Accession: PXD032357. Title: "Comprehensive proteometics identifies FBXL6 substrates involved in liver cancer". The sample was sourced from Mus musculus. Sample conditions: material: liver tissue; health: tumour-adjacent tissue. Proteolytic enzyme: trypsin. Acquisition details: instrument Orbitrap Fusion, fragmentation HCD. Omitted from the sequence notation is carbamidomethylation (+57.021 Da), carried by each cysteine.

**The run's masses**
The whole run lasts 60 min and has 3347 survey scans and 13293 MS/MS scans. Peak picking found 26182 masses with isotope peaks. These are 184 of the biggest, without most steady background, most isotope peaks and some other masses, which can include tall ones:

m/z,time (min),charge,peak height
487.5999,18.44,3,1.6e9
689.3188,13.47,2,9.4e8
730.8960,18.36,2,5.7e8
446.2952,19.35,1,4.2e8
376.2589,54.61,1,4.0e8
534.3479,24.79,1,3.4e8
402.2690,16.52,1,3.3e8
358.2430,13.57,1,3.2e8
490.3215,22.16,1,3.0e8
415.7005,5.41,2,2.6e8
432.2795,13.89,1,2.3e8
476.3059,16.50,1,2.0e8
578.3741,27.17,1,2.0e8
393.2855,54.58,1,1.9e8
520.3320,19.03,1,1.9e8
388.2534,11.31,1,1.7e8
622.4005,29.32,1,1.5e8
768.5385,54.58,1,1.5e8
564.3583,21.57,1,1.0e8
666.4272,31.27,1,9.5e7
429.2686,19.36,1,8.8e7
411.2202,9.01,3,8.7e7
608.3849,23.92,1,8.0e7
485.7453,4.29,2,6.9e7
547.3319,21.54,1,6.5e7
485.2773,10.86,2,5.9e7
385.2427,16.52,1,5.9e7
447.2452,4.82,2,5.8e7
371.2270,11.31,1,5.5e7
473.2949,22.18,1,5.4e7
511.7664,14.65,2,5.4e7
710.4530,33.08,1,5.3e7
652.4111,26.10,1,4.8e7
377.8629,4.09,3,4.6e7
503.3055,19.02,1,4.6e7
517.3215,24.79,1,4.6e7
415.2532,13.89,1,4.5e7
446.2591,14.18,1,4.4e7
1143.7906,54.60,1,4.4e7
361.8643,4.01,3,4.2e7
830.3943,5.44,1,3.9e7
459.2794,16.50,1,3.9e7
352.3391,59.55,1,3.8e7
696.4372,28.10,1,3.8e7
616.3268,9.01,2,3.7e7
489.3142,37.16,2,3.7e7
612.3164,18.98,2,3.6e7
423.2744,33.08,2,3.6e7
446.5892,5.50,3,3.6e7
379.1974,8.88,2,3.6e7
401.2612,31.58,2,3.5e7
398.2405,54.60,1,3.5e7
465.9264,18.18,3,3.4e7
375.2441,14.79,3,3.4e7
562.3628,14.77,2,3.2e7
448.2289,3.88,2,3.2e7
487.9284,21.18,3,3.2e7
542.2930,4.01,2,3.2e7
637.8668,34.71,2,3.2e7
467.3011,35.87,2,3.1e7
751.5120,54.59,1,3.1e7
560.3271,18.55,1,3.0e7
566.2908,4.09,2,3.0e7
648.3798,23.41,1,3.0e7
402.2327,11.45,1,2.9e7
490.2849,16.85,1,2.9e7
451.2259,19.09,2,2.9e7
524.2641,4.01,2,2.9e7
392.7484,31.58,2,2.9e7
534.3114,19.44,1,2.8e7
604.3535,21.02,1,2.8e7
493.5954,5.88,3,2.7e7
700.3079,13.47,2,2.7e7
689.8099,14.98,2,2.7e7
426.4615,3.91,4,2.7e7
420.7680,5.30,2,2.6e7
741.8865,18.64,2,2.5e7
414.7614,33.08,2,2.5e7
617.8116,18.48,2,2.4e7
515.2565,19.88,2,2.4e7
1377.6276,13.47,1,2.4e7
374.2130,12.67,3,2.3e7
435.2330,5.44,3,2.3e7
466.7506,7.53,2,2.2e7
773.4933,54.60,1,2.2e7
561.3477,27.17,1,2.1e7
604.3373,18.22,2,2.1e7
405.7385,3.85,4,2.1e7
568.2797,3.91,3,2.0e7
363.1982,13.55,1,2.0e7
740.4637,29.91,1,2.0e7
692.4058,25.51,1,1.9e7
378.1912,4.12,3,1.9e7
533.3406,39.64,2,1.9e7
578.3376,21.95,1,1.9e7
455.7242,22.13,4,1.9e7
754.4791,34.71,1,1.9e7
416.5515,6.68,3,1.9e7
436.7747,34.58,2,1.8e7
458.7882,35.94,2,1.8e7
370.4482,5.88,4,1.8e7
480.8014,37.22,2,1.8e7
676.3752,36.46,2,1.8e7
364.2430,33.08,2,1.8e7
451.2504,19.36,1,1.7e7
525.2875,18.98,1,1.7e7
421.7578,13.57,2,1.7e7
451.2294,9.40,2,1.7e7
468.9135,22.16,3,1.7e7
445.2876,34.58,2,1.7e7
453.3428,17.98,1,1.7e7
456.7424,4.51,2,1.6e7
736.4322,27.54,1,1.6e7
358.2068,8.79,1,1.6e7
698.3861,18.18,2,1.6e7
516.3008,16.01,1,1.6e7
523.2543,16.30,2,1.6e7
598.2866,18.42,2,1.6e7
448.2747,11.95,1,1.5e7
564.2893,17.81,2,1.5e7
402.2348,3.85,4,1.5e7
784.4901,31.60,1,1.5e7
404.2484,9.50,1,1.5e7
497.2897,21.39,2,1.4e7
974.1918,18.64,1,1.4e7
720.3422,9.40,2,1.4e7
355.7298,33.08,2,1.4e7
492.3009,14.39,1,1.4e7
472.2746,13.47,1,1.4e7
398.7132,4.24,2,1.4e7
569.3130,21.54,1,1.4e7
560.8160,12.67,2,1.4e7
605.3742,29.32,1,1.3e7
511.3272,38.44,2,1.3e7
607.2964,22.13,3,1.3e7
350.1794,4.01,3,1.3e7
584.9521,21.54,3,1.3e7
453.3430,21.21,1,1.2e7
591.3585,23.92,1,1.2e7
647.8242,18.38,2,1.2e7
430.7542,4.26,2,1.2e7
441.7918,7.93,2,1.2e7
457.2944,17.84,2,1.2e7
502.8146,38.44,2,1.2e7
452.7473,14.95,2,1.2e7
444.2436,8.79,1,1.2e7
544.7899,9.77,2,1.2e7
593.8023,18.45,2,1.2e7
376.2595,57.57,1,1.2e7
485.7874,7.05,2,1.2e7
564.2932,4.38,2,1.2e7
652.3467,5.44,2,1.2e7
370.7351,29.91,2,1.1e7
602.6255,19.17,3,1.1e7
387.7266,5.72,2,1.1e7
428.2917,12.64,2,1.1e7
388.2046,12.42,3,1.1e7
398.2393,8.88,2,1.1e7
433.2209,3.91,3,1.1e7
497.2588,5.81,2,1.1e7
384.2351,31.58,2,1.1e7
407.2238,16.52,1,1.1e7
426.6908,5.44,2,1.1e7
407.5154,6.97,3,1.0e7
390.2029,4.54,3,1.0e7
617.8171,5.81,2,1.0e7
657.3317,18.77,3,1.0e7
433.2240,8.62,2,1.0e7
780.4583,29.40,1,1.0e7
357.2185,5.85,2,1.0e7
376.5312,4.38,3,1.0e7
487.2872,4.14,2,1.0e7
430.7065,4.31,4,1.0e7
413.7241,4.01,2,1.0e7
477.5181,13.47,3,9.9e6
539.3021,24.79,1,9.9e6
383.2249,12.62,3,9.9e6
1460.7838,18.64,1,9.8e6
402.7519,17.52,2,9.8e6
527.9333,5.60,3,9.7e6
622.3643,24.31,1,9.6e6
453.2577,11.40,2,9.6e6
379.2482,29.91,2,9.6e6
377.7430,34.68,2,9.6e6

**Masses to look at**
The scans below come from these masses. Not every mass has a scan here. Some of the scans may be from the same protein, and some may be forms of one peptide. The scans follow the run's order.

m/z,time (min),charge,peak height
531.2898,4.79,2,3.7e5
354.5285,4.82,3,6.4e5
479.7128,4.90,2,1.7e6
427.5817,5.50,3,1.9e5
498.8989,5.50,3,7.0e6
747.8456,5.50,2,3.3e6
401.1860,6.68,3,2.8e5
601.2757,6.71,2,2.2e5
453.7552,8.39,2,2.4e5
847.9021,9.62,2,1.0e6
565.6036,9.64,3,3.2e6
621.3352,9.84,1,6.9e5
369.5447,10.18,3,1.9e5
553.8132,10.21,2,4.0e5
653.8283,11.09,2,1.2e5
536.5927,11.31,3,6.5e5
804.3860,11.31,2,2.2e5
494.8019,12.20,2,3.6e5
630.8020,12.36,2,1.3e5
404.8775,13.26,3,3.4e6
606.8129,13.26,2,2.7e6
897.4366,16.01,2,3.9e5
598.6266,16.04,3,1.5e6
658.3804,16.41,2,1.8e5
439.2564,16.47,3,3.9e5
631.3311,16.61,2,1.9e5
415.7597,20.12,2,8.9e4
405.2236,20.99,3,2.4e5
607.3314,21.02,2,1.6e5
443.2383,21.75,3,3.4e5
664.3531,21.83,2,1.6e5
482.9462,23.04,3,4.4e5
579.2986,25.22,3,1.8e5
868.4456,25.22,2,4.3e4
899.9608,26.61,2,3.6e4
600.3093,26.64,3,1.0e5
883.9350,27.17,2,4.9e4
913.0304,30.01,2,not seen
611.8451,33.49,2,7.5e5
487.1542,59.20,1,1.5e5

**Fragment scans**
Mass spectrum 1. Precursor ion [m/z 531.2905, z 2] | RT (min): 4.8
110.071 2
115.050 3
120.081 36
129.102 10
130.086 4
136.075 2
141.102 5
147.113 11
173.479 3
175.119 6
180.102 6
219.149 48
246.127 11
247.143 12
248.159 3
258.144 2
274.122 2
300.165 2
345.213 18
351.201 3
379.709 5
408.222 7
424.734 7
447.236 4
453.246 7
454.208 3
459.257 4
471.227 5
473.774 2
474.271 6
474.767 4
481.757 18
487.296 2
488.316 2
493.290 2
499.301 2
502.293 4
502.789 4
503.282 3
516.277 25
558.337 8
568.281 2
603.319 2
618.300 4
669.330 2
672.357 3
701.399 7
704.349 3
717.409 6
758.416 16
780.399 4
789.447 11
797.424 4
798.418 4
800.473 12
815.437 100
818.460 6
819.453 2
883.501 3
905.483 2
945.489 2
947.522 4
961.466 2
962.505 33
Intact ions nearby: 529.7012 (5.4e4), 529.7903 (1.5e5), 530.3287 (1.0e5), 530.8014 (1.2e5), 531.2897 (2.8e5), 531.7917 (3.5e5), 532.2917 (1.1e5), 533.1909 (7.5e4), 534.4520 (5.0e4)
Sequences that fit:
* VFGK[GG]GNPTK (99%)
Protein: Carbamoyl-phosphate synthase [ammonia], mitochondrial (Cps1, Q8C196)
Ions assigned: 147.113 -> y1 | 248.159 -> y2 | 345.213 -> y3 | 459.257 -> y4 | 516.277 -> y5 | 758.416 -> y6 | 379.709 -> y6++ | 815.437 -> y7 | 408.222 -> y7++ | 962.505 -> y8 | 481.757 -> y8++ | 247.143 -> b2 | 603.319 -> b5 | 129.102 -> y1-H2O | 130.086 -> y1-NH3 | 797.424 -> y7-H2O | 798.418 -> y7-NH3 | 219.149 -> a2 | 300.165 -> internal-GK[GG] | 447.236 -> internal-FGK[GG] | 471.227 -> internal-GK[GG]GN | 120.081 -> imm. F

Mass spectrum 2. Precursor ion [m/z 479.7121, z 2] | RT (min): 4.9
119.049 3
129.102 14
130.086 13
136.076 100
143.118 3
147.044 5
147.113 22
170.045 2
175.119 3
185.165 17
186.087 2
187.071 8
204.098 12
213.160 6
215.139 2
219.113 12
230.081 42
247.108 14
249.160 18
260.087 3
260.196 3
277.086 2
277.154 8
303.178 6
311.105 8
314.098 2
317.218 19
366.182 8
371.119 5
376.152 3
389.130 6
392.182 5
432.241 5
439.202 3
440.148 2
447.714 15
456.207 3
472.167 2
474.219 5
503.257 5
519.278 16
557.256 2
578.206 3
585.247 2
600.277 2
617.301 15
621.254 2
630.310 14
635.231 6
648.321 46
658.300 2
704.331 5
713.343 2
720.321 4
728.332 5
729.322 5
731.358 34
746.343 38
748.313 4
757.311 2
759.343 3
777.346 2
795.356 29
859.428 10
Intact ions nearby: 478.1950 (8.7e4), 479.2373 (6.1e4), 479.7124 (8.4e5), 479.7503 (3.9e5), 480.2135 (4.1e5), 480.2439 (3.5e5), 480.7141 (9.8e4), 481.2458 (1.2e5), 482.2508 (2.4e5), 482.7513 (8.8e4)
Sequences that fit:
* YM[Oxidation]ESDGIK (99%)
Protein: Carbamoyl-phosphate synthase [ammonia], mitochondrial (Cps1, Q8C196)
Ions assigned: 147.113 -> y1 | 260.196 -> y2 | 317.218 -> y3 | 432.241 -> y4 | 519.278 -> y5 | 648.321 -> y6 | 795.356 -> y7 | 311.105 -> b2 | 440.148 -> b3 | 129.102 -> y1-H2O | 130.086 -> y1-NH3 | 630.310 -> y6-H2O | 731.358 -> y7-CH4SO | 777.346 -> y7-H2O | 247.108 -> b2-CH4SO | 376.152 -> b3-CH4SO | 578.206 -> b5-CH4SO | 635.231 -> b6-CH4SO | 748.313 -> b7-CH4SO | 447.714 -> prec-CH4SO++ | 260.087 -> internal-SDG | 277.086 -> internal-M[Oxidation]E | 389.130 -> internal-ESDG | 136.076 -> imm. Y

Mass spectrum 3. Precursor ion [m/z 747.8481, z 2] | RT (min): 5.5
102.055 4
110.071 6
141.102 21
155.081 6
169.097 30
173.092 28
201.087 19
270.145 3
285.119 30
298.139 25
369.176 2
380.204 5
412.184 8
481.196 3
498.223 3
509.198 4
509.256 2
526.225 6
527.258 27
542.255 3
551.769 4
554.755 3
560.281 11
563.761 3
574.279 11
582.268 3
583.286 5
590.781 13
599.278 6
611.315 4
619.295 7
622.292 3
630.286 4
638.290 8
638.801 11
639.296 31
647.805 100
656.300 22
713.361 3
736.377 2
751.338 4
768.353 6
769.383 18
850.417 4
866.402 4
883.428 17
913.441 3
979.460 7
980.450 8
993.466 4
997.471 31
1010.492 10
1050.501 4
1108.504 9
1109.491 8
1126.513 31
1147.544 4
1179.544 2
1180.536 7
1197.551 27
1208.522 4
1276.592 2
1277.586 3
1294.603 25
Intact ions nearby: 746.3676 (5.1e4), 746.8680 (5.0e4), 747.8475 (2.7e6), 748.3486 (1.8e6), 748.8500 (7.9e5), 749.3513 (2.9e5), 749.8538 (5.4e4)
Sequences that fit:
* AEPAENNLEK[GG]HE (90%)
Protein: Aquaporin-9 (Aqp9, Q9JJJ3)
Ions assigned: 285.119 -> y2 | 527.258 -> y3 | 656.300 -> y4 | 769.383 -> y5 | 883.428 -> y6 | 997.471 -> y7 | 1126.513 -> y8 | 563.761 -> y8++ | 1197.551 -> y9 | 599.278 -> y9++ | 1294.603 -> y10 | 647.805 -> y10++ | 201.087 -> b2 | 298.139 -> b3 | 369.176 -> b4 | 498.223 -> b5 | 638.290 -> y4-H2O | 866.402 -> y6-NH3 | 979.460 -> y7-H2O | 980.450 -> y7-NH3 | 1108.504 -> y8-H2O | 1109.491 -> y8-NH3 | 554.755 -> y8-H2O++ | 1179.544 -> y9-H2O | 1276.592 -> y10-H2O | 1277.586 -> y10-NH3 | 638.801 -> y10-H2O++ | 639.296 -> y10-NH3++ | 173.092 -> a2 | 270.145 -> a3 | 141.102 -> internal-PA-CO | 169.097 -> internal-PA | 380.204 -> internal-K[GG]H | 412.184 -> internal-PAEN | 526.225 -> internal-PAENN | 102.055 -> imm. E | 110.071 -> imm. H

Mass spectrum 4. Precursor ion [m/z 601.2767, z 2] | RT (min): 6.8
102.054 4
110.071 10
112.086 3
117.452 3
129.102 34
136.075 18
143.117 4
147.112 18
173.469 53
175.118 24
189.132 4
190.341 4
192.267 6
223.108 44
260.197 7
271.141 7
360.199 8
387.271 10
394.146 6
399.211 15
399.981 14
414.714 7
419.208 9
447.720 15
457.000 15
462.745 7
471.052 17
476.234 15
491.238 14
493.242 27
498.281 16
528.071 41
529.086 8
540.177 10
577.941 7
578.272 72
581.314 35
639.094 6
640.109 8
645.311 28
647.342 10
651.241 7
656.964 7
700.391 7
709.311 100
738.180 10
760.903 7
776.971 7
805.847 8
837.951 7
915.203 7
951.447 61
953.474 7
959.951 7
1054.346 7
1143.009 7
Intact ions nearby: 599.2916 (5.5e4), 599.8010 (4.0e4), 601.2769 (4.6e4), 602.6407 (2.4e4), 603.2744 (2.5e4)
Sequences that fit:
* SYK[GG]MSMANR (99%)
Protein: Carbamoyl-phosphate synthase [ammonia], mitochondrial (Cps1, Q8C196)
Ions assigned: 175.118 -> y1 | 360.199 -> y3 | 491.238 -> y4 | 578.272 -> y5 | 709.311 -> y6 | 951.447 -> y7 | 476.234 -> y7++ | 493.242 -> b3 | 223.108 -> a2 | 112.086 -> imm. R-NH3 | 136.075 -> imm. Y

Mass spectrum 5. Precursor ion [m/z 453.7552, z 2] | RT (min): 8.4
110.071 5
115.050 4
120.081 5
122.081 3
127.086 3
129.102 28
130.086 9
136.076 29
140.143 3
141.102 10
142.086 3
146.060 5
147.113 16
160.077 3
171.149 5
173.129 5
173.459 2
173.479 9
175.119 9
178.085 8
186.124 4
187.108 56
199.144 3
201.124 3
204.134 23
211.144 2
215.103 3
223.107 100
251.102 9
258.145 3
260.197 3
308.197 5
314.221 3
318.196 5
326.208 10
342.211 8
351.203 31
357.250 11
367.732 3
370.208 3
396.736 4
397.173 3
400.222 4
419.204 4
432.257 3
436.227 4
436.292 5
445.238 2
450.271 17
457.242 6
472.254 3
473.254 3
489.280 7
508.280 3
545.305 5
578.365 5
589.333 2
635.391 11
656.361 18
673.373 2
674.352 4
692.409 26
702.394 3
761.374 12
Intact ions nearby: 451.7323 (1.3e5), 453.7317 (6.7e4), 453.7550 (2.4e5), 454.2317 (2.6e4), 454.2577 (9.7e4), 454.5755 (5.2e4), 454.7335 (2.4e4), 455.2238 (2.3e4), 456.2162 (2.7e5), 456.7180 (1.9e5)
Sequences that fit:
* DVK[GG]VFGK (99%)
Protein: Carbamoyl-phosphate synthase [ammonia], mitochondrial (Cps1, Q8C196)
Ions assigned: 147.113 -> y1 | 204.134 -> y2 | 351.203 -> y3 | 450.271 -> y4 | 692.409 -> y5 | 215.103 -> b2 | 457.242 -> b3 | 129.102 -> y1-H2O | 130.086 -> y1-NH3 | 186.124 -> y2-H2O | 432.257 -> y4-H2O | 187.108 -> a2 | 445.238 -> prec-NH3++ | 489.280 -> internal-K[GG]VF | 120.081 -> imm. F

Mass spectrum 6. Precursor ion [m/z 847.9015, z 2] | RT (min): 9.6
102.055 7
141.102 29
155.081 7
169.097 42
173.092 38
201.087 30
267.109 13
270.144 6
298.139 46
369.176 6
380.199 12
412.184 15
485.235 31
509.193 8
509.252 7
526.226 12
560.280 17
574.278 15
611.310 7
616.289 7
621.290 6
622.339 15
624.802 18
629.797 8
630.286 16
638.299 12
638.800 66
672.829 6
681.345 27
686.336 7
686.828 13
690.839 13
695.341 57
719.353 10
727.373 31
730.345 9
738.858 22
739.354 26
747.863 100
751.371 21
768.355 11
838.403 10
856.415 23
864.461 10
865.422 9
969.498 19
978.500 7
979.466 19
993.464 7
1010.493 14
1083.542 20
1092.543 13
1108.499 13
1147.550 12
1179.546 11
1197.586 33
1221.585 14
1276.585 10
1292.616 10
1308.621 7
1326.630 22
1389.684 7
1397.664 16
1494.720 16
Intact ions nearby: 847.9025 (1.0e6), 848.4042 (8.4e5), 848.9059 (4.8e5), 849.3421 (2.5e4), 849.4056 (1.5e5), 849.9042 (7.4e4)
Compared with scan 3, the neutral mass is about 200.11 Da heavier. Recurring here: scan 3's b2, b3 and b4. Shifted by that mass: that scan's y2 to 485.235 (y4 here), y3 to 727.373 (y5 here), y4 to 856.415 (y6 here), y5 to 969.498 (y7 here), y6 to 1083.542 (y8 here).
Sequences that fit:
* AEPAENNLEK[GG]HELS (99%)
Protein: Aquaporin-9 (Aqp9, Q9JJJ3)
Ions assigned: 485.235 -> y4 | 727.373 -> y5 | 856.415 -> y6 | 969.498 -> y7 | 1083.542 -> y8 | 1197.586 -> y9 | 1326.630 -> y10 | 1397.664 -> y11 | 1494.720 -> y12 | 747.863 -> y12++ | 201.087 -> b2 | 298.139 -> b3 | 369.176 -> b4 | 838.403 -> y6-H2O | 1308.621 -> y10-H2O | 738.858 -> y12-H2O++ | 739.354 -> y12-NH3++ | 173.092 -> a2 | 270.144 -> a3 | 141.102 -> internal-PA-CO | 169.097 -> internal-PA | 267.109 -> internal-HE | 412.184 -> internal-PAEN | 526.226 -> internal-PAENN | 102.055 -> imm. E

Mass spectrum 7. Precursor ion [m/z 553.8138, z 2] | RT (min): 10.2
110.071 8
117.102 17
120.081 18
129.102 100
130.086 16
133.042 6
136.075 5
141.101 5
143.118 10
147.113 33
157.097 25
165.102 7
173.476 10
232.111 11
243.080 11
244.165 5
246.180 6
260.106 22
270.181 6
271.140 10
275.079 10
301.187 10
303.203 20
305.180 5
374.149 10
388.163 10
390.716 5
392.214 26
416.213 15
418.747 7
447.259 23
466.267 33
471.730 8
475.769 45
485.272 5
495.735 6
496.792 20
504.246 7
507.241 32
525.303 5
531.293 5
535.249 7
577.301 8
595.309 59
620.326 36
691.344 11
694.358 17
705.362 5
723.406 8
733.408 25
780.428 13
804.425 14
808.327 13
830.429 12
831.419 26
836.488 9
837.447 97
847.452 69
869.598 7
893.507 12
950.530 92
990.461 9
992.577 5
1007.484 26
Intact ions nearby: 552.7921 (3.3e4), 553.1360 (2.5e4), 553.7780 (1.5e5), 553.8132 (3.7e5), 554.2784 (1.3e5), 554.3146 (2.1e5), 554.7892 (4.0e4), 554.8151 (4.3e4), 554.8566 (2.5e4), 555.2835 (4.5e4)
Sequences that fit:
* GVLK[GG]EYGVK (99%)
Protein: Carbamoyl-phosphate synthase [ammonia], mitochondrial (Cps1, Q8C196)
Ions assigned: 147.113 -> y1 | 246.180 -> y2 | 303.203 -> y3 | 466.267 -> y4 | 595.309 -> y5 | 837.447 -> y6 | 950.530 -> y7 | 475.769 -> y7++ | 525.303 -> y8++ | 157.097 -> b2 | 270.181 -> b3 | 804.425 -> b6 | 130.086 -> y1-NH3 | 577.301 -> y5-H2O | 129.102 -> a2 | 485.272 -> internal-LK[GG]E | 535.249 -> internal-K[GG]EY | 136.075 -> imm. Y

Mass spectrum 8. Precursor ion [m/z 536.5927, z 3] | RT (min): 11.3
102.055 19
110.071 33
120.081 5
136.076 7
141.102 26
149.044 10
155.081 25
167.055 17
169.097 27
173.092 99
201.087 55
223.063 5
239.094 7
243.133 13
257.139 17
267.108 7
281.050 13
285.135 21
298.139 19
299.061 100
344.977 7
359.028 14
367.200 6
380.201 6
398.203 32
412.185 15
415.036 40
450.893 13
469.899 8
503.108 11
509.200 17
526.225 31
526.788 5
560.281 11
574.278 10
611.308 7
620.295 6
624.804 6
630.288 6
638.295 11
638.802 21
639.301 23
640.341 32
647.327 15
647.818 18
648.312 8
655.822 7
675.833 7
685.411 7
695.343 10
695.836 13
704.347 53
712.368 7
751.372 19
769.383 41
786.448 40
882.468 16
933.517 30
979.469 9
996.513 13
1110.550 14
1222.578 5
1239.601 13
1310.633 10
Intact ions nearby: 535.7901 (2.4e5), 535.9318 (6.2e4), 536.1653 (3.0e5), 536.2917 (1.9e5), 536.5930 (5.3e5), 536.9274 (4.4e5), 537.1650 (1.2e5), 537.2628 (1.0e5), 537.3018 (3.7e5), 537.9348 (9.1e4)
Relative to scan 6, the neutral mass is about 87.03 Da lighter. Shared peaks include that scan's b2 and b3. Moved by the same mass: that scan's y4 to 398.203 (y3 here), y5 to 640.341 (y4 here), y6 to 769.383 (y5 here), y7 to 882.468 (y6 here), y8 to 996.513 (y7 here).
Sequences that fit:
* AEPAENNLEK[GG]HEL (99%)
Protein: Aquaporin-9 (Aqp9, Q9JJJ3)
Ions assigned: 398.203 -> y3 | 640.341 -> y4 | 769.383 -> y5 | 882.468 -> y6 | 996.513 -> y7 | 1110.550 -> y8 | 1239.601 -> y9 | 620.295 -> y9++ | 1310.633 -> y10 | 655.822 -> y10++ | 704.347 -> y11++ | 469.899 -> y11+++ | 201.087 -> b2 | 298.139 -> b3 | 243.133 -> y2-H2O | 751.372 -> y5-H2O | 1222.578 -> y9-NH3 | 695.343 -> y11-H2O++ | 695.836 -> y11-NH3++ | 173.092 -> a2 | 141.102 -> internal-PA-CO | 169.097 -> internal-PA | 267.108 -> internal-HE | 380.201 -> internal-K[GG]H | 412.185 -> internal-PAEN | 526.225 -> internal-PAENN | 102.055 -> imm. E | 110.071 -> imm. H

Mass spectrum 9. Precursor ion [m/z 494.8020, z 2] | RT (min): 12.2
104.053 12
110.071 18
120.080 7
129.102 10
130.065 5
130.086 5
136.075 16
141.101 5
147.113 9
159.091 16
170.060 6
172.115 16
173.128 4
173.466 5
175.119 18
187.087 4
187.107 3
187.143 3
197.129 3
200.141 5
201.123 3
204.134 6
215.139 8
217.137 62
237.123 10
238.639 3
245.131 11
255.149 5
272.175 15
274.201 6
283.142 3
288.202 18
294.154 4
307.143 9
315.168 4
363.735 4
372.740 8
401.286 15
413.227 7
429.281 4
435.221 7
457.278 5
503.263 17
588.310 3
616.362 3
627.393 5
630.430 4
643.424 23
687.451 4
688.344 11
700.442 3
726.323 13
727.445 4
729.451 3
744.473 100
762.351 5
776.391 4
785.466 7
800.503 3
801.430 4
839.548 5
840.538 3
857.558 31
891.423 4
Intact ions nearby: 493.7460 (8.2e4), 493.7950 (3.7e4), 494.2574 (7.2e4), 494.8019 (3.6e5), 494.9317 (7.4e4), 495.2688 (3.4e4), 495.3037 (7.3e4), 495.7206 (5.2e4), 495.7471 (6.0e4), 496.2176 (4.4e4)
Sequences that fit:
* MLTK[GG]IIR (99%)
Protein: Carbamoyl-phosphate synthase [ammonia], mitochondrial (Cps1, Q8C196)
Ions assigned: 175.119 -> y1 | 288.202 -> y2 | 401.286 -> y3 | 643.424 -> y4 | 744.473 -> y5 | 372.740 -> y5++ | 857.558 -> y6 | 429.281 -> y6++ | 245.131 -> b2 | 588.310 -> b4 | 727.445 -> y5-NH3 | 363.735 -> y5-H2O++ | 839.548 -> y6-H2O | 840.538 -> y6-NH3 | 217.137 -> a2 | 187.143 -> internal-LT-CO | 197.129 -> internal-LT-H2O | 215.139 -> internal-LT | 457.278 -> internal-LTK[GG] | 104.053 -> imm. M

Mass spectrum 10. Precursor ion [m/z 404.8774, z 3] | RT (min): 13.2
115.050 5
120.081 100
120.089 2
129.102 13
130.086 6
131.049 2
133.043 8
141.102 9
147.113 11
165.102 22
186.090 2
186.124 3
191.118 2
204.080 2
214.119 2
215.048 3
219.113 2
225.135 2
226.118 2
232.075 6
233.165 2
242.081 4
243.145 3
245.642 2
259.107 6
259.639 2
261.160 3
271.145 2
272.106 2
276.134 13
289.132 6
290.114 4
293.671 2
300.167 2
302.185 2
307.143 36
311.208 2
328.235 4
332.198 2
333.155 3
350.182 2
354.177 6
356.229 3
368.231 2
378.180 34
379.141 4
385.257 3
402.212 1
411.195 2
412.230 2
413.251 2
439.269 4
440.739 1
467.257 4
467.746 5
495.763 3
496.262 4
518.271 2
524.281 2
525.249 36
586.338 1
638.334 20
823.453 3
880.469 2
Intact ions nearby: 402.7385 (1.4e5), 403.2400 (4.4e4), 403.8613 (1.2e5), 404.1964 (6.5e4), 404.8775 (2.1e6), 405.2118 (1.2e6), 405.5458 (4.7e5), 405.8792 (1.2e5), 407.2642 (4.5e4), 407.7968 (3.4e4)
Sequences that fit:
* FQGK[GG]LFACK (99%)
Protein: Homogentisate 1,2-dioxygenase (Hgd, O09173)
Ions assigned: 147.113 -> y1 | 307.143 -> y2 | 378.180 -> y3 | 525.249 -> y4 | 638.334 -> y5 | 880.469 -> y6 | 440.739 -> y6++ | 276.134 -> b2 | 333.155 -> b3 | 129.102 -> y1-H2O | 130.086 -> y1-NH3 | 289.132 -> y2-H2O | 290.114 -> y2-NH3 | 259.107 -> b2-NH3 | 191.118 -> internal-FA-CO | 204.080 -> internal-AC-CO | 219.113 -> internal-FA | 232.075 -> internal-AC | 233.165 -> internal-LF-CO | 261.160 -> internal-LF | 300.167 -> internal-GK[GG] | 328.235 -> internal-K[GG]L-CO | 332.198 -> internal-LFA | 356.229 -> internal-K[GG]L | 379.141 -> internal-FAC | 413.251 -> internal-GK[GG]L | 120.081 -> imm. F | 133.043 -> imm. C(cam)

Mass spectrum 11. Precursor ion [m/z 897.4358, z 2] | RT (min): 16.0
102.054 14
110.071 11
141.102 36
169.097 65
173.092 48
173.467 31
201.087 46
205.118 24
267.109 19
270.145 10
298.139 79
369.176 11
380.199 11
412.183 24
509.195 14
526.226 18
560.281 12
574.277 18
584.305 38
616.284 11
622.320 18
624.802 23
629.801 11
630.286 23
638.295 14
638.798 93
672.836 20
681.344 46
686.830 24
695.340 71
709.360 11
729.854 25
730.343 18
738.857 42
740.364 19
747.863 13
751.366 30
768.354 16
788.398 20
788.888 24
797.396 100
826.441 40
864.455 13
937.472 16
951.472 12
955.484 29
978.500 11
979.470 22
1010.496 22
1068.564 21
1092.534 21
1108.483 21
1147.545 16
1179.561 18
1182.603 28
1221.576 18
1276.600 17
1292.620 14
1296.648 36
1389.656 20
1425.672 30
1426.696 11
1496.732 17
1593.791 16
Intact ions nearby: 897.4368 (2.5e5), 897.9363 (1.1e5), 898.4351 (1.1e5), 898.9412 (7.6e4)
Compared with scan 6, this peptide measures about 99.07 Da heavier. Shared peaks include that scan's b2, b3 and b4. Shifted by that mass: scan 6's y4 to 584.305 (y5 here), y5 to 826.441 (y6 here), y6 to 955.484 (y7 here), y7 to 1068.564 (y8 here), y8 to 1182.603 (y9 here).
Sequences that fit:
* AEPAENNLEK[GG]HELSV (99%)
Protein: Aquaporin-9 (Aqp9, Q9JJJ3)
Ions assigned: 205.118 -> y2 | 584.305 -> y5 | 826.441 -> y6 | 955.484 -> y7 | 1068.564 -> y8 | 1182.603 -> y9 | 1296.648 -> y10 | 1496.732 -> y12 | 1593.791 -> y13 | 797.396 -> y13++ | 201.087 -> b2 | 298.139 -> b3 | 369.176 -> b4 | 937.472 -> y7-H2O | 740.364 -> y12-NH3++ | 788.398 -> y13-H2O++ | 788.888 -> y13-NH3++ | 173.092 -> a2 | 270.145 -> a3 | 412.183 -> internal-PAEN | 526.226 -> internal-PAENN | 102.054 -> imm. E | 110.071 -> imm. H

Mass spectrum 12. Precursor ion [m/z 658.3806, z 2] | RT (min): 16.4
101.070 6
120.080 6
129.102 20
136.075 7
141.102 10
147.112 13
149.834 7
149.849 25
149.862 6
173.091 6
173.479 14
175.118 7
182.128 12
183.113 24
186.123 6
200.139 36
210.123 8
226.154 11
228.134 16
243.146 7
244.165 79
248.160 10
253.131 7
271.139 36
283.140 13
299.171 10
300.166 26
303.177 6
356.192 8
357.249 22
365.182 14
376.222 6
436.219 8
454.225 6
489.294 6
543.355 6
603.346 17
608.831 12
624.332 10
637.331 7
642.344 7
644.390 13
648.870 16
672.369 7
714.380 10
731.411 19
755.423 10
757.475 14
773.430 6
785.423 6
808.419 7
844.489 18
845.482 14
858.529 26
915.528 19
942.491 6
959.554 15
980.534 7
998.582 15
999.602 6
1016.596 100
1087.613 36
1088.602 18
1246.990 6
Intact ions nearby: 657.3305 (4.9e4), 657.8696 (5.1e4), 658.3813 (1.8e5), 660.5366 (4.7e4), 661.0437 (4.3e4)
Sequences that fit:
* GK[GG]GTTITSVLPK (99%)
Protein: Carbamoyl-phosphate synthase [ammonia], mitochondrial (Cps1, Q8C196)
Ions assigned: 147.112 -> y1 | 244.165 -> y2 | 357.249 -> y3 | 543.355 -> y5 | 644.390 -> y6 | 757.475 -> y7 | 858.529 -> y8 | 1016.596 -> y10 | 300.166 -> b2 | 672.369 -> b6 | 129.102 -> y1-H2O | 226.154 -> y2-H2O | 998.582 -> y10-H2O | 283.140 -> b2-NH3 | 942.491 -> b9-NH3

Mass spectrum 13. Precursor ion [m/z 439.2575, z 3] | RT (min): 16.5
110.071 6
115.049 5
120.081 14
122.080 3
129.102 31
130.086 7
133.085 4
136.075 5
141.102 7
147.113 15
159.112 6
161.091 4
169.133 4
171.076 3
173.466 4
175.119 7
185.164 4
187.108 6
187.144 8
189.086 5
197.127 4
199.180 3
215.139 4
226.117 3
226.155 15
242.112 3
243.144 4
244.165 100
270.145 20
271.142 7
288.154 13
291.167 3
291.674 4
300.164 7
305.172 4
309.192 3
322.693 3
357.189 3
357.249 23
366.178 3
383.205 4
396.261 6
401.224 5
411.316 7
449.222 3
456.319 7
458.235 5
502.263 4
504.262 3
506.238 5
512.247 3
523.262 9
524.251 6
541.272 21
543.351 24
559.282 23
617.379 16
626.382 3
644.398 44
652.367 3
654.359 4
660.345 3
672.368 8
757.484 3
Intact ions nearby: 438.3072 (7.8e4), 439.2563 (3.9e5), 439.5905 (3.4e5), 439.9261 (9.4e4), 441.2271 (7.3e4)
Same neutral mass as scan 12, in a different charge state and at about the same time. Shared peaks include scan 12's b2, b6, y1, y2, y3, y5, y6 and y7.
Sequences that fit:
* GK[GG]GTTITSVLPK (99%)
Protein: Carbamoyl-phosphate synthase [ammonia], mitochondrial (Cps1, Q8C196)
Ions assigned: 147.113 -> y1 | 244.165 -> y2 | 357.249 -> y3 | 456.319 -> y4 | 543.351 -> y5 | 644.398 -> y6 | 757.484 -> y7 | 300.164 -> b2 | 357.189 -> b3 | 458.235 -> b4 | 559.282 -> b5 | 672.368 -> b6 | 129.102 -> y1-H2O | 130.086 -> y1-NH3 | 226.155 -> y2-H2O | 626.382 -> y6-H2O | 541.272 -> b5-H2O | 271.142 -> b5-H2O++ | 654.359 -> b6-H2O | 159.112 -> internal-SV-CO | 161.091 -> internal-TS-CO | 171.076 -> internal-TS-H2O | 187.108 -> internal-SV | 187.144 -> internal-TI-CO | 189.086 -> internal-TS | 197.127 -> internal-TI-H2O | 215.139 -> internal-TI | 270.145 -> internal-TSV-H2O | 288.154 -> internal-TSV | 502.263 -> internal-K[GG]GTT

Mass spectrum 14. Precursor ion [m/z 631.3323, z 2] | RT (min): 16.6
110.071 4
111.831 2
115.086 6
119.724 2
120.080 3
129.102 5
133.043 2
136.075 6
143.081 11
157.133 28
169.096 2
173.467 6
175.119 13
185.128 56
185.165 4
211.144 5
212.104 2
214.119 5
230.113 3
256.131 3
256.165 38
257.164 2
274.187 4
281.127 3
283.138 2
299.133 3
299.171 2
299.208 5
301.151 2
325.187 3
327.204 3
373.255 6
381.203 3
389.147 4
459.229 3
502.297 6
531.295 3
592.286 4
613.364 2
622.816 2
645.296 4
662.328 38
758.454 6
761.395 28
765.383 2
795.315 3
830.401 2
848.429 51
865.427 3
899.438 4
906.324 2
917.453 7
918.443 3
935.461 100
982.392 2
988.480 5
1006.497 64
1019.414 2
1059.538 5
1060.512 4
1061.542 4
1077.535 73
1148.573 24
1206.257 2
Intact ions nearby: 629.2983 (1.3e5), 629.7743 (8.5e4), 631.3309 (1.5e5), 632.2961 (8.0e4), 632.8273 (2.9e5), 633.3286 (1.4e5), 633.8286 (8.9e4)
Sequences that fit:
* LAAASSVCEVVR (99%)
Protein: Glucokinase regulatory protein (Gckr, Q91X44)
Ions assigned: 175.119 -> y1 | 274.187 -> y2 | 373.255 -> y3 | 502.297 -> y4 | 662.328 -> y5 | 761.395 -> y6 | 381.203 -> y6++ | 848.429 -> y7 | 935.461 -> y8 | 1006.497 -> y9 | 1077.535 -> y10 | 1148.573 -> y11 | 185.128 -> b2 | 256.165 -> b3 | 327.204 -> b4 | 988.480 -> b10 | 257.164 -> y2-NH3 | 645.296 -> y5-NH3 | 917.453 -> y8-H2O | 459.229 -> y8-H2O++ | 1060.512 -> y10-NH3 | 157.133 -> a2 | 299.208 -> a4 | 622.816 -> prec-NH3++ | 115.086 -> internal-AA-CO | 143.081 -> internal-AA | 212.104 -> internal-AAS-H2O | 214.119 -> internal-AAA | 230.113 -> internal-AAS | 301.151 -> internal-AAAS | 389.147 -> internal-VCE | 133.043 -> imm. C(cam)

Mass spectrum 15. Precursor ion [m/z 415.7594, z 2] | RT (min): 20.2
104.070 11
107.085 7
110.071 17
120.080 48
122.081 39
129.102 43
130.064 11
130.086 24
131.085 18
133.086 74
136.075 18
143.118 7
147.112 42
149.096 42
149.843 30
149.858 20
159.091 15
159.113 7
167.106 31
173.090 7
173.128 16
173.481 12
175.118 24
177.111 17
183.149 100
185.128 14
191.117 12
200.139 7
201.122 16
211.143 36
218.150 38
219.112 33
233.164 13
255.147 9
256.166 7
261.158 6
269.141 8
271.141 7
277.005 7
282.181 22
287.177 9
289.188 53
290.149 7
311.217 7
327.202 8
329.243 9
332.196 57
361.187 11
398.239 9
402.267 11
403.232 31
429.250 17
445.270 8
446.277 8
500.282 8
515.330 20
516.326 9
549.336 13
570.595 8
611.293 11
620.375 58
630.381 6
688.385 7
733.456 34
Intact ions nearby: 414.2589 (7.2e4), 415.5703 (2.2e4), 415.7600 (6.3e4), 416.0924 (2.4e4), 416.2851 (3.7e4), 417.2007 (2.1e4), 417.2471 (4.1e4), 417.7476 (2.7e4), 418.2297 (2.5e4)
Sequences that fit:
* PLAFIAAK (99%)
Protein: Carbamoyl-phosphate synthase [ammonia], mitochondrial (Cps1, Q8C196)
Ions assigned: 147.112 -> y1 | 218.150 -> y2 | 289.188 -> y3 | 402.267 -> y4 | 549.336 -> y5 | 620.375 -> y6 | 733.456 -> y7 | 211.143 -> b2 | 282.181 -> b3 | 429.250 -> b4 | 129.102 -> y1-H2O | 130.086 -> y1-NH3 | 200.139 -> y2-H2O | 201.122 -> y2-NH3 | 183.149 -> a2 | 256.166 -> internal-IAA | 332.196 -> internal-LAF | 403.232 -> internal-AFIA | 120.080 -> imm. F

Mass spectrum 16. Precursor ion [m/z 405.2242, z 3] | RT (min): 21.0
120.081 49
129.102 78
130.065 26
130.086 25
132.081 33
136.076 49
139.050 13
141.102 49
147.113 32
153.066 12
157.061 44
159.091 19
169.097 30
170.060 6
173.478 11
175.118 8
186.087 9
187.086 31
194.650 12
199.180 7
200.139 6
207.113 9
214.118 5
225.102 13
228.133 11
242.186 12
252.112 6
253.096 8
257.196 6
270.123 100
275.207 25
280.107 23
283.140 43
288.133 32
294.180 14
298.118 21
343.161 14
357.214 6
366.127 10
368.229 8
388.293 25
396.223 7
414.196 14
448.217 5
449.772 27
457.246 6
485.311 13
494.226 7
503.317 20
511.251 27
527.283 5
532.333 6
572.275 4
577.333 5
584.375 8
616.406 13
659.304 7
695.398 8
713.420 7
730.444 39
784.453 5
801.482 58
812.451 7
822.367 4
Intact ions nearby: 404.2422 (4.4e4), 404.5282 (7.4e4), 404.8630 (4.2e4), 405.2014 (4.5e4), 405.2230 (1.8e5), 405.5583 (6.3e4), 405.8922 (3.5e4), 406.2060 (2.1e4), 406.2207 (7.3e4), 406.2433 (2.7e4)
Sequences that fit:
* EWPANLDLKK (99%)
Protein: Carbamoyl-phosphate synthase [ammonia], mitochondrial (Cps1, Q8C196)
Ions assigned: 147.113 -> y1 | 275.207 -> y2 | 388.293 -> y3 | 194.650 -> y3++ | 503.317 -> y4 | 616.406 -> y5 | 730.444 -> y6 | 801.482 -> y7 | 449.772 -> y8++ | 129.102 -> y1-H2O | 130.086 -> y1-NH3 | 257.196 -> y2-H2O | 485.311 -> y4-H2O | 713.420 -> y6-NH3 | 357.214 -> y6-NH3++ | 784.453 -> y7-NH3 | 298.118 -> b2-H2O | 288.133 -> a2 | 283.140 -> internal-PAN | 343.161 -> internal-NLD | 396.223 -> internal-PANL | 414.196 -> internal-ANLD | 511.251 -> internal-PANLD | 159.091 -> imm. W

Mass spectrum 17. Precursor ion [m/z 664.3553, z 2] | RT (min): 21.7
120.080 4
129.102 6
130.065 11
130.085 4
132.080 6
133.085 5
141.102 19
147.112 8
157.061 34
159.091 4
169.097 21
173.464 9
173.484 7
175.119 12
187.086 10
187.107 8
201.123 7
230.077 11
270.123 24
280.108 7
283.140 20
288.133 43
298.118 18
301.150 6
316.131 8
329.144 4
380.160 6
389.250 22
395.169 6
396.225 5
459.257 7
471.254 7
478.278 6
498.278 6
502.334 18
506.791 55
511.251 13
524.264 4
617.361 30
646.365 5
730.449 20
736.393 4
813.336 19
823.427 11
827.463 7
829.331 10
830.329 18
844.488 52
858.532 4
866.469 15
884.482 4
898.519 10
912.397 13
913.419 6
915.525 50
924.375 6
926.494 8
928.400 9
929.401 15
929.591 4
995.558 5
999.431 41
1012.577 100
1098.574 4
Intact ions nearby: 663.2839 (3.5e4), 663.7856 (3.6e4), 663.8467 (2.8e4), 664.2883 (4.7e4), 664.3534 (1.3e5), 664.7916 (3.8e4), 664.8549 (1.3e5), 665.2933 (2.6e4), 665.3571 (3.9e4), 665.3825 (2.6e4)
Compared with scan 16, this peptide measures about 114.05 Da heavier. Recurring here: that scan's y1. Moved by the same mass: scan 16's y2 to 389.250, y3 to 502.334, y4 to 617.361, y5 to 730.449, y6 to 844.488.
Sequences that fit:
* EWPANLDLK[GG]K (98%)
Protein: Carbamoyl-phosphate synthase [ammonia], mitochondrial (Cps1, Q8C196)
Ions assigned: 147.112 -> y1 | 389.250 -> y2 | 502.334 -> y3 | 617.361 -> y4 | 730.449 -> y5 | 844.488 -> y6 | 915.525 -> y7 | 1012.577 -> y8 | 506.791 -> y8++ | 316.131 -> b2 | 129.102 -> y1-H2O | 130.085 -> y1-NH3 | 827.463 -> y6-NH3 | 995.558 -> y8-NH3 | 498.278 -> y8-NH3++ | 298.118 -> b2-H2O | 395.169 -> b3-H2O | 288.133 -> a2 | 141.102 -> internal-PA-CO | 169.097 -> internal-PA | 283.140 -> internal-PAN | 396.225 -> internal-PANL | 471.254 -> internal-DLK[GG] | 511.251 -> internal-PANLD | 159.091 -> imm. W
Apparently also in the isolation window: GGDVSVCEWYR, charge 2, m/z 664.29; its peaks: 175.119 -> y1 | 230.077 -> b3 | 329.144 -> b4 | 524.264 -> y3 | 813.336 -> y5 | 912.397 -> y6 | 999.431 -> y7

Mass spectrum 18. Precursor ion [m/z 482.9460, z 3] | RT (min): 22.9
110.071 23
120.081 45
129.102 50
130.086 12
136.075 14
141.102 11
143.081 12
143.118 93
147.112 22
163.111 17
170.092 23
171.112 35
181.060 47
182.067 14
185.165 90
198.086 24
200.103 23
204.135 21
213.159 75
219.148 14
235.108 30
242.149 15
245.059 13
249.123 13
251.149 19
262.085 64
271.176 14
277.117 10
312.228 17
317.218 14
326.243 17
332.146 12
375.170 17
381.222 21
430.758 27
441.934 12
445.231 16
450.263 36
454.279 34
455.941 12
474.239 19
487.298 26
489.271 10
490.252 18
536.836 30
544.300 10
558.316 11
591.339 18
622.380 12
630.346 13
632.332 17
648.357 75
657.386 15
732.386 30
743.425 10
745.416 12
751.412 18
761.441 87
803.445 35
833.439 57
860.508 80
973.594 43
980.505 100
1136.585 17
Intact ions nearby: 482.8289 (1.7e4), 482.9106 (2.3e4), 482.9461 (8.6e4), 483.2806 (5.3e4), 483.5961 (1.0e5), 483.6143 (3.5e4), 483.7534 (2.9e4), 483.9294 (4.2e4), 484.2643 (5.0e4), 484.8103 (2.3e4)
Sequences that fit:
* NM[Oxidation]IVIVLGHHLGK (99%)
Protein: Beta-globin (Hbb-bs, A8DUK4)
Ions assigned: 147.112 -> y1 | 204.135 -> y2 | 317.218 -> y3 | 454.279 -> y4 | 591.339 -> y5 | 648.357 -> y6 | 761.441 -> y7 | 381.222 -> y7++ | 860.508 -> y8 | 430.758 -> y8++ | 973.594 -> y9 | 487.298 -> y9++ | 536.836 -> y10++ | 262.085 -> b2 | 375.170 -> b3 | 474.239 -> b4 | 129.102 -> y1-H2O | 130.086 -> y1-NH3 | 198.086 -> b2-CH4SO | 245.059 -> b2-NH3 | 312.228 -> internal-VIV | 326.243 -> internal-IVI | 332.146 -> internal-GHH | 445.231 -> internal-LGHH | 110.071 -> imm. H

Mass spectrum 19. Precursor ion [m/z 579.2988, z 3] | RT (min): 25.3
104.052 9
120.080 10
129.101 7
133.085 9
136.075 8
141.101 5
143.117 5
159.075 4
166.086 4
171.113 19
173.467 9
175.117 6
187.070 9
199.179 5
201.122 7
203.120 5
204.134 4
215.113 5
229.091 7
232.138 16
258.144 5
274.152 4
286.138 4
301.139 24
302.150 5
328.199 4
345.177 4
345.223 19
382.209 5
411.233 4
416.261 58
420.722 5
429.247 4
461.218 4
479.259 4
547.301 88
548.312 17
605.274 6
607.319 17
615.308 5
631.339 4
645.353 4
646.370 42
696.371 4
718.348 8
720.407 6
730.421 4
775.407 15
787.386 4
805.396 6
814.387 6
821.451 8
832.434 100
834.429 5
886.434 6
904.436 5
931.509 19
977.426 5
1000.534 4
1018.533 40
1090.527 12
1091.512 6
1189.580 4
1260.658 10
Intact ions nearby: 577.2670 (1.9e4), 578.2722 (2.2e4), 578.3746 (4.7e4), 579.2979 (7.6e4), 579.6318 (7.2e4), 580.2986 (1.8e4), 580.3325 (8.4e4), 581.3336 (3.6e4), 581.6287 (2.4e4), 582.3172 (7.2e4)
Sequences that fit:
* IGSSMK[GG]SVGEVMAIGR (99%)
Protein: Carbamoyl-phosphate synthase [ammonia], mitochondrial (Cps1, Q8C196)
Ions assigned: 175.117 -> y1 | 232.138 -> y2 | 345.223 -> y3 | 416.261 -> y4 | 547.301 -> y5 | 274.152 -> y5++ | 646.370 -> y6 | 775.407 -> y7 | 832.434 -> y8 | 931.509 -> y9 | 1018.533 -> y10 | 1260.658 -> y11 | 696.371 -> y12++ | 171.113 -> b2 | 258.144 -> b3 | 345.177 -> b4 | 718.348 -> b6 | 805.396 -> b7 | 1090.527 -> b10 | 1189.580 -> b11 | 215.113 -> y2-NH3 | 328.199 -> y3-NH3 | 1000.534 -> y10-H2O | 787.386 -> b7-H2O | 886.434 -> b8-H2O | 143.117 -> a2 | 159.075 -> internal-GE-CO | 187.070 -> internal-GE | 286.138 -> internal-VGE | 411.233 -> internal-K[GG]SV-H2O | 429.247 -> internal-K[GG]SV | 461.218 -> internal-SMK[GG] | 104.052 -> imm. M

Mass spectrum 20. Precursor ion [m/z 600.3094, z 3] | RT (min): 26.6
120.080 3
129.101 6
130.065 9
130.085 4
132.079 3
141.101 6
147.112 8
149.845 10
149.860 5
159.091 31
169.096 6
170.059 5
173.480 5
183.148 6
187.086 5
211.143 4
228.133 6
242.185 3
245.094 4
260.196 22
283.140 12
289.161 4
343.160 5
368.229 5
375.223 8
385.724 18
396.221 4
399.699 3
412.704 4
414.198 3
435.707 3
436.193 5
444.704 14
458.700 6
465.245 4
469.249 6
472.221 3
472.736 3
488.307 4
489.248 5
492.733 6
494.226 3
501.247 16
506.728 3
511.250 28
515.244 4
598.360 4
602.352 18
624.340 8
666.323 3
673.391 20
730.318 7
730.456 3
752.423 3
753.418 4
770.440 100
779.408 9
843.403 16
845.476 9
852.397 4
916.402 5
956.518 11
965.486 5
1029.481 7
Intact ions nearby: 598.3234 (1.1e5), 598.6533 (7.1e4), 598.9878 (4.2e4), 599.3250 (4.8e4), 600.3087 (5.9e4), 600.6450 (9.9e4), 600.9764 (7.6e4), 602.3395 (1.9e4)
Sequences that fit:
* LPM[Oxidation]NK[GG]EWPANLDLK (99%)
Protein: Carbamoyl-phosphate synthase [ammonia], mitochondrial (Cps1, Q8C196)
Ions assigned: 147.112 -> y1 | 260.196 -> y2 | 375.223 -> y3 | 488.307 -> y4 | 602.352 -> y5 | 673.391 -> y6 | 770.440 -> y7 | 385.724 -> y7++ | 956.518 -> y8 | 211.143 -> b2 | 472.221 -> b4 | 843.403 -> b6 | 1029.481 -> b7 | 515.244 -> b7++ | 129.101 -> y1-H2O | 130.085 -> y1-NH3 | 242.185 -> y2-H2O | 752.423 -> y7-H2O | 753.418 -> y7-NH3 | 779.408 -> b6-CH4SO | 965.486 -> b7-CH4SO | 506.728 -> b7-NH3++ | 183.148 -> a2 | 141.101 -> internal-PA-CO | 169.096 -> internal-PA | 228.133 -> internal-NL | 245.094 -> internal-PM[Oxidation] | 283.140 -> internal-PAN | 343.160 -> internal-NLD | 396.221 -> internal-PANL | 414.198 -> internal-ANLD | 511.250 -> internal-PANLD | 730.318 -> internal-PM[Oxidation]NK[GG]E | 916.402 -> internal-PM[Oxidation]NK[GG]EW | 159.091 -> imm. W

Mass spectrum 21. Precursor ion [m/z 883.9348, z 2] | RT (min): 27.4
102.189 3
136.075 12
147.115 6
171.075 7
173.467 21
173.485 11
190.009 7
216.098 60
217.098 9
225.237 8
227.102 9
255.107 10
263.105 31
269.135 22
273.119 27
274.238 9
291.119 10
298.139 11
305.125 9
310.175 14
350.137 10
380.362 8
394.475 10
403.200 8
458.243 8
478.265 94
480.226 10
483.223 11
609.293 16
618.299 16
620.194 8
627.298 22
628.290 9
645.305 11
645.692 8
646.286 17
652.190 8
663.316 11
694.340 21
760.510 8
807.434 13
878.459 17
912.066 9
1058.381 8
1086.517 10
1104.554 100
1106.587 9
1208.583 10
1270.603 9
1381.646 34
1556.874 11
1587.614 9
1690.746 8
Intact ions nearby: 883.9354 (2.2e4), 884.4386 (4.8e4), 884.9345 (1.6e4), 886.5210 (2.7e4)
Sequences that fit:
* NTGLGGYPEALTDPAYK (99%)
Protein: Carbamoyl-phosphate synthase [ammonia], mitochondrial (Cps1, Q8C196)
Ions assigned: 147.115 -> y1 | 310.175 -> y2 | 478.265 -> y4 | 694.340 -> y6 | 878.459 -> y8 | 1104.554 -> y10 | 1381.646 -> y13 | 216.098 -> b2 | 273.119 -> b3 | 663.316 -> b7 | 255.107 -> b3-H2O | 483.223 -> b6-NH3 | 645.305 -> b7-H2O | 646.286 -> b7-NH3 | 227.102 -> internal-PE | 298.139 -> internal-PEA | 627.298 -> internal-PEALTD | 136.075 -> imm. Y

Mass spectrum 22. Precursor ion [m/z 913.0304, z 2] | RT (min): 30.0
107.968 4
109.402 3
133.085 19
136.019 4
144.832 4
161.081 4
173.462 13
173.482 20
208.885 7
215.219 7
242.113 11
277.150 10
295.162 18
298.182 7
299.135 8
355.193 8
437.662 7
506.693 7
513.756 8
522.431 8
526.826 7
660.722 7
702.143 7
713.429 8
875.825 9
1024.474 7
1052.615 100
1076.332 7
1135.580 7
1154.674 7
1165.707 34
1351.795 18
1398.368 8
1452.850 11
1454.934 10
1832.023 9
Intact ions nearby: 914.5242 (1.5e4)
Sequences that fit:
* GTTITSVLPK[GG]PALVASR (90%)
Protein: Carbamoyl-phosphate synthase [ammonia], mitochondrial (Cps1, Q8C196)
Ions assigned: 713.429 -> y7 | 1052.615 -> y9 | 1165.707 -> y10 | 1351.795 -> y12 | 1452.850 -> y13 | 242.113 -> b3-H2O | 355.193 -> b4-H2O

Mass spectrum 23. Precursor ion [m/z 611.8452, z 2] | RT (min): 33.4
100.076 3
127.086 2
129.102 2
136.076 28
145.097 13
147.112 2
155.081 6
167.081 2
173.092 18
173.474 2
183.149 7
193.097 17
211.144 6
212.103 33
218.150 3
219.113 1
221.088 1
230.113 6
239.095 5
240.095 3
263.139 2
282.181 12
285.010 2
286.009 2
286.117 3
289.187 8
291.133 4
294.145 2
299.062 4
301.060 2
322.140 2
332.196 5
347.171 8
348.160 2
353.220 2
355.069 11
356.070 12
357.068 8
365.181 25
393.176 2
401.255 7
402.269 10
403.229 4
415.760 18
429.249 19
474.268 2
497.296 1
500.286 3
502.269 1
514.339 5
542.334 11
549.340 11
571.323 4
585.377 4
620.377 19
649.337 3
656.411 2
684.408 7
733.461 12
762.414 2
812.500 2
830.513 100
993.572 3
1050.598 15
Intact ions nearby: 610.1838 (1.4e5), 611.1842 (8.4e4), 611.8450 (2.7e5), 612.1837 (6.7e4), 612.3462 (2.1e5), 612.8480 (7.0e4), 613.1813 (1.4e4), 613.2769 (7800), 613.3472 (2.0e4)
Against scan 15, the neutral mass is about 392.17 Da heavier. Shared peaks include scan 15's y1, y2, y3, y4, y5, y6 and y7.
Sequences that fit:
* ATGYPLAFIAAK (99%)
Protein: Carbamoyl-phosphate synthase [ammonia], mitochondrial (Cps1, Q8C196)
Ions assigned: 147.112 -> y1 | 218.150 -> y2 | 289.187 -> y3 | 402.269 -> y4 | 549.340 -> y5 | 620.377 -> y6 | 733.461 -> y7 | 830.513 -> y8 | 415.760 -> y8++ | 993.572 -> y9 | 497.296 -> y9++ | 1050.598 -> y10 | 173.092 -> b2 | 230.113 -> b3 | 393.176 -> b4 | 129.102 -> y1-H2O | 155.081 -> b2-H2O | 212.103 -> b3-H2O | 145.097 -> a2 | 365.181 -> a4 | 183.149 -> internal-PL-CO | 211.144 -> internal-PL | 219.113 -> internal-AF | 282.181 -> internal-PLA | 322.140 -> internal-TGY | 332.196 -> internal-LAF | 429.249 -> internal-PLAF | 542.334 -> internal-PLAFI | 136.076 -> imm. Y

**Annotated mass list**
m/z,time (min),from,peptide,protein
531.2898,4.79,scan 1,VFGK[GG]GNPTK,Cps1
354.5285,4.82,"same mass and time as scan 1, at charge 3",VFGK[GG]GNPTK,Cps1
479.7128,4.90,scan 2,YM[Oxidation]ESDGIK,Cps1
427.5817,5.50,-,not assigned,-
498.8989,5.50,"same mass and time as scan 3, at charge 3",AEPAENNLEK[GG]HE,Aqp9
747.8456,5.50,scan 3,AEPAENNLEK[GG]HE,Aqp9
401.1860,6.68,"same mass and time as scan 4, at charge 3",SYK[GG]MSMANR,Cps1
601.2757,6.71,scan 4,SYK[GG]MSMANR,Cps1
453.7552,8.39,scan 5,DVK[GG]VFGK,Cps1
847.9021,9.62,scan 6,AEPAENNLEK[GG]HELS,Aqp9
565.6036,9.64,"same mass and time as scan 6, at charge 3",AEPAENNLEK[GG]HELS,Aqp9
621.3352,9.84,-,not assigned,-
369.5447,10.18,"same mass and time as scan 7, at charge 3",GVLK[GG]EYGVK,Cps1
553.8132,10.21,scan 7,GVLK[GG]EYGVK,Cps1
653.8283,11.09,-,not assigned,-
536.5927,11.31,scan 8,AEPAENNLEK[GG]HEL,Aqp9
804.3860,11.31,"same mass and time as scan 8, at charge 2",AEPAENNLEK[GG]HEL,Aqp9
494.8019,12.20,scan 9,MLTK[GG]IIR,Cps1
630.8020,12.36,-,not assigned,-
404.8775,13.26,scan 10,FQGK[GG]LFACK,Hgd
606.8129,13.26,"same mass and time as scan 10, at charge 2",FQGK[GG]LFACK,Hgd
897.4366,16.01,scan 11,AEPAENNLEK[GG]HELSV,Aqp9
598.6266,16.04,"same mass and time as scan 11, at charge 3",AEPAENNLEK[GG]HELSV,Aqp9
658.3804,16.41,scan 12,GK[GG]GTTITSVLPK,Cps1
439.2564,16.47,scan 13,GK[GG]GTTITSVLPK,Cps1
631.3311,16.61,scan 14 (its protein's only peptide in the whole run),LAAASSVCEVVR,Gckr (rests on one peptide)
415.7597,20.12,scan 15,PLAFIAAK,Cps1
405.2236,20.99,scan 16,EWPANLDLKK,Cps1
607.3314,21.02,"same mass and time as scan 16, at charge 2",EWPANLDLKK,Cps1
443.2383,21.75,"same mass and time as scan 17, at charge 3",EWPANLDLK[GG]K,Cps1
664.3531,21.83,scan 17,EWPANLDLK[GG]K,Cps1
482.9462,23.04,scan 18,NM[Oxidation]IVIVLGHHLGK,Hbb-bs
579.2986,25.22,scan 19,IGSSMK[GG]SVGEVMAIGR,Cps1
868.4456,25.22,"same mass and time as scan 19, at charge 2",IGSSMK[GG]SVGEVMAIGR,Cps1
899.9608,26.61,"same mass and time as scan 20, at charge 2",LPM[Oxidation]NK[GG]EWPANLDLK,Cps1
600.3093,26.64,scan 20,LPM[Oxidation]NK[GG]EWPANLDLK,Cps1
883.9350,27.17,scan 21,NTGLGGYPEALTDPAYK,Cps1
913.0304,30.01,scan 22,GTTITSVLPK[GG]PALVASR,Cps1
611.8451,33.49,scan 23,ATGYPLAFIAAK,Cps1
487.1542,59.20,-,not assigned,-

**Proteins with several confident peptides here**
- Scans 1, 2, 4, 5, 7, 9, 12, 13, 15, 16, 17, 19, 20, 21, 22 and 23: 14 peptides of Carbamoyl-phosphate synthase [ammonia], mitochondrial (Cps1, Q8C196). These scans cover residues 74-90, 120-127, 168-174, 208-219, 308-316, 401-419, 524-532, 729-740, 788-803 and 827-841 of its 1500 residues.
- Scans 3, 6, 8 and 11: 4 peptides of Aquaporin-9 (Aqp9, Q9JJJ3). These scans cover residues 279-293 of its 295 residues.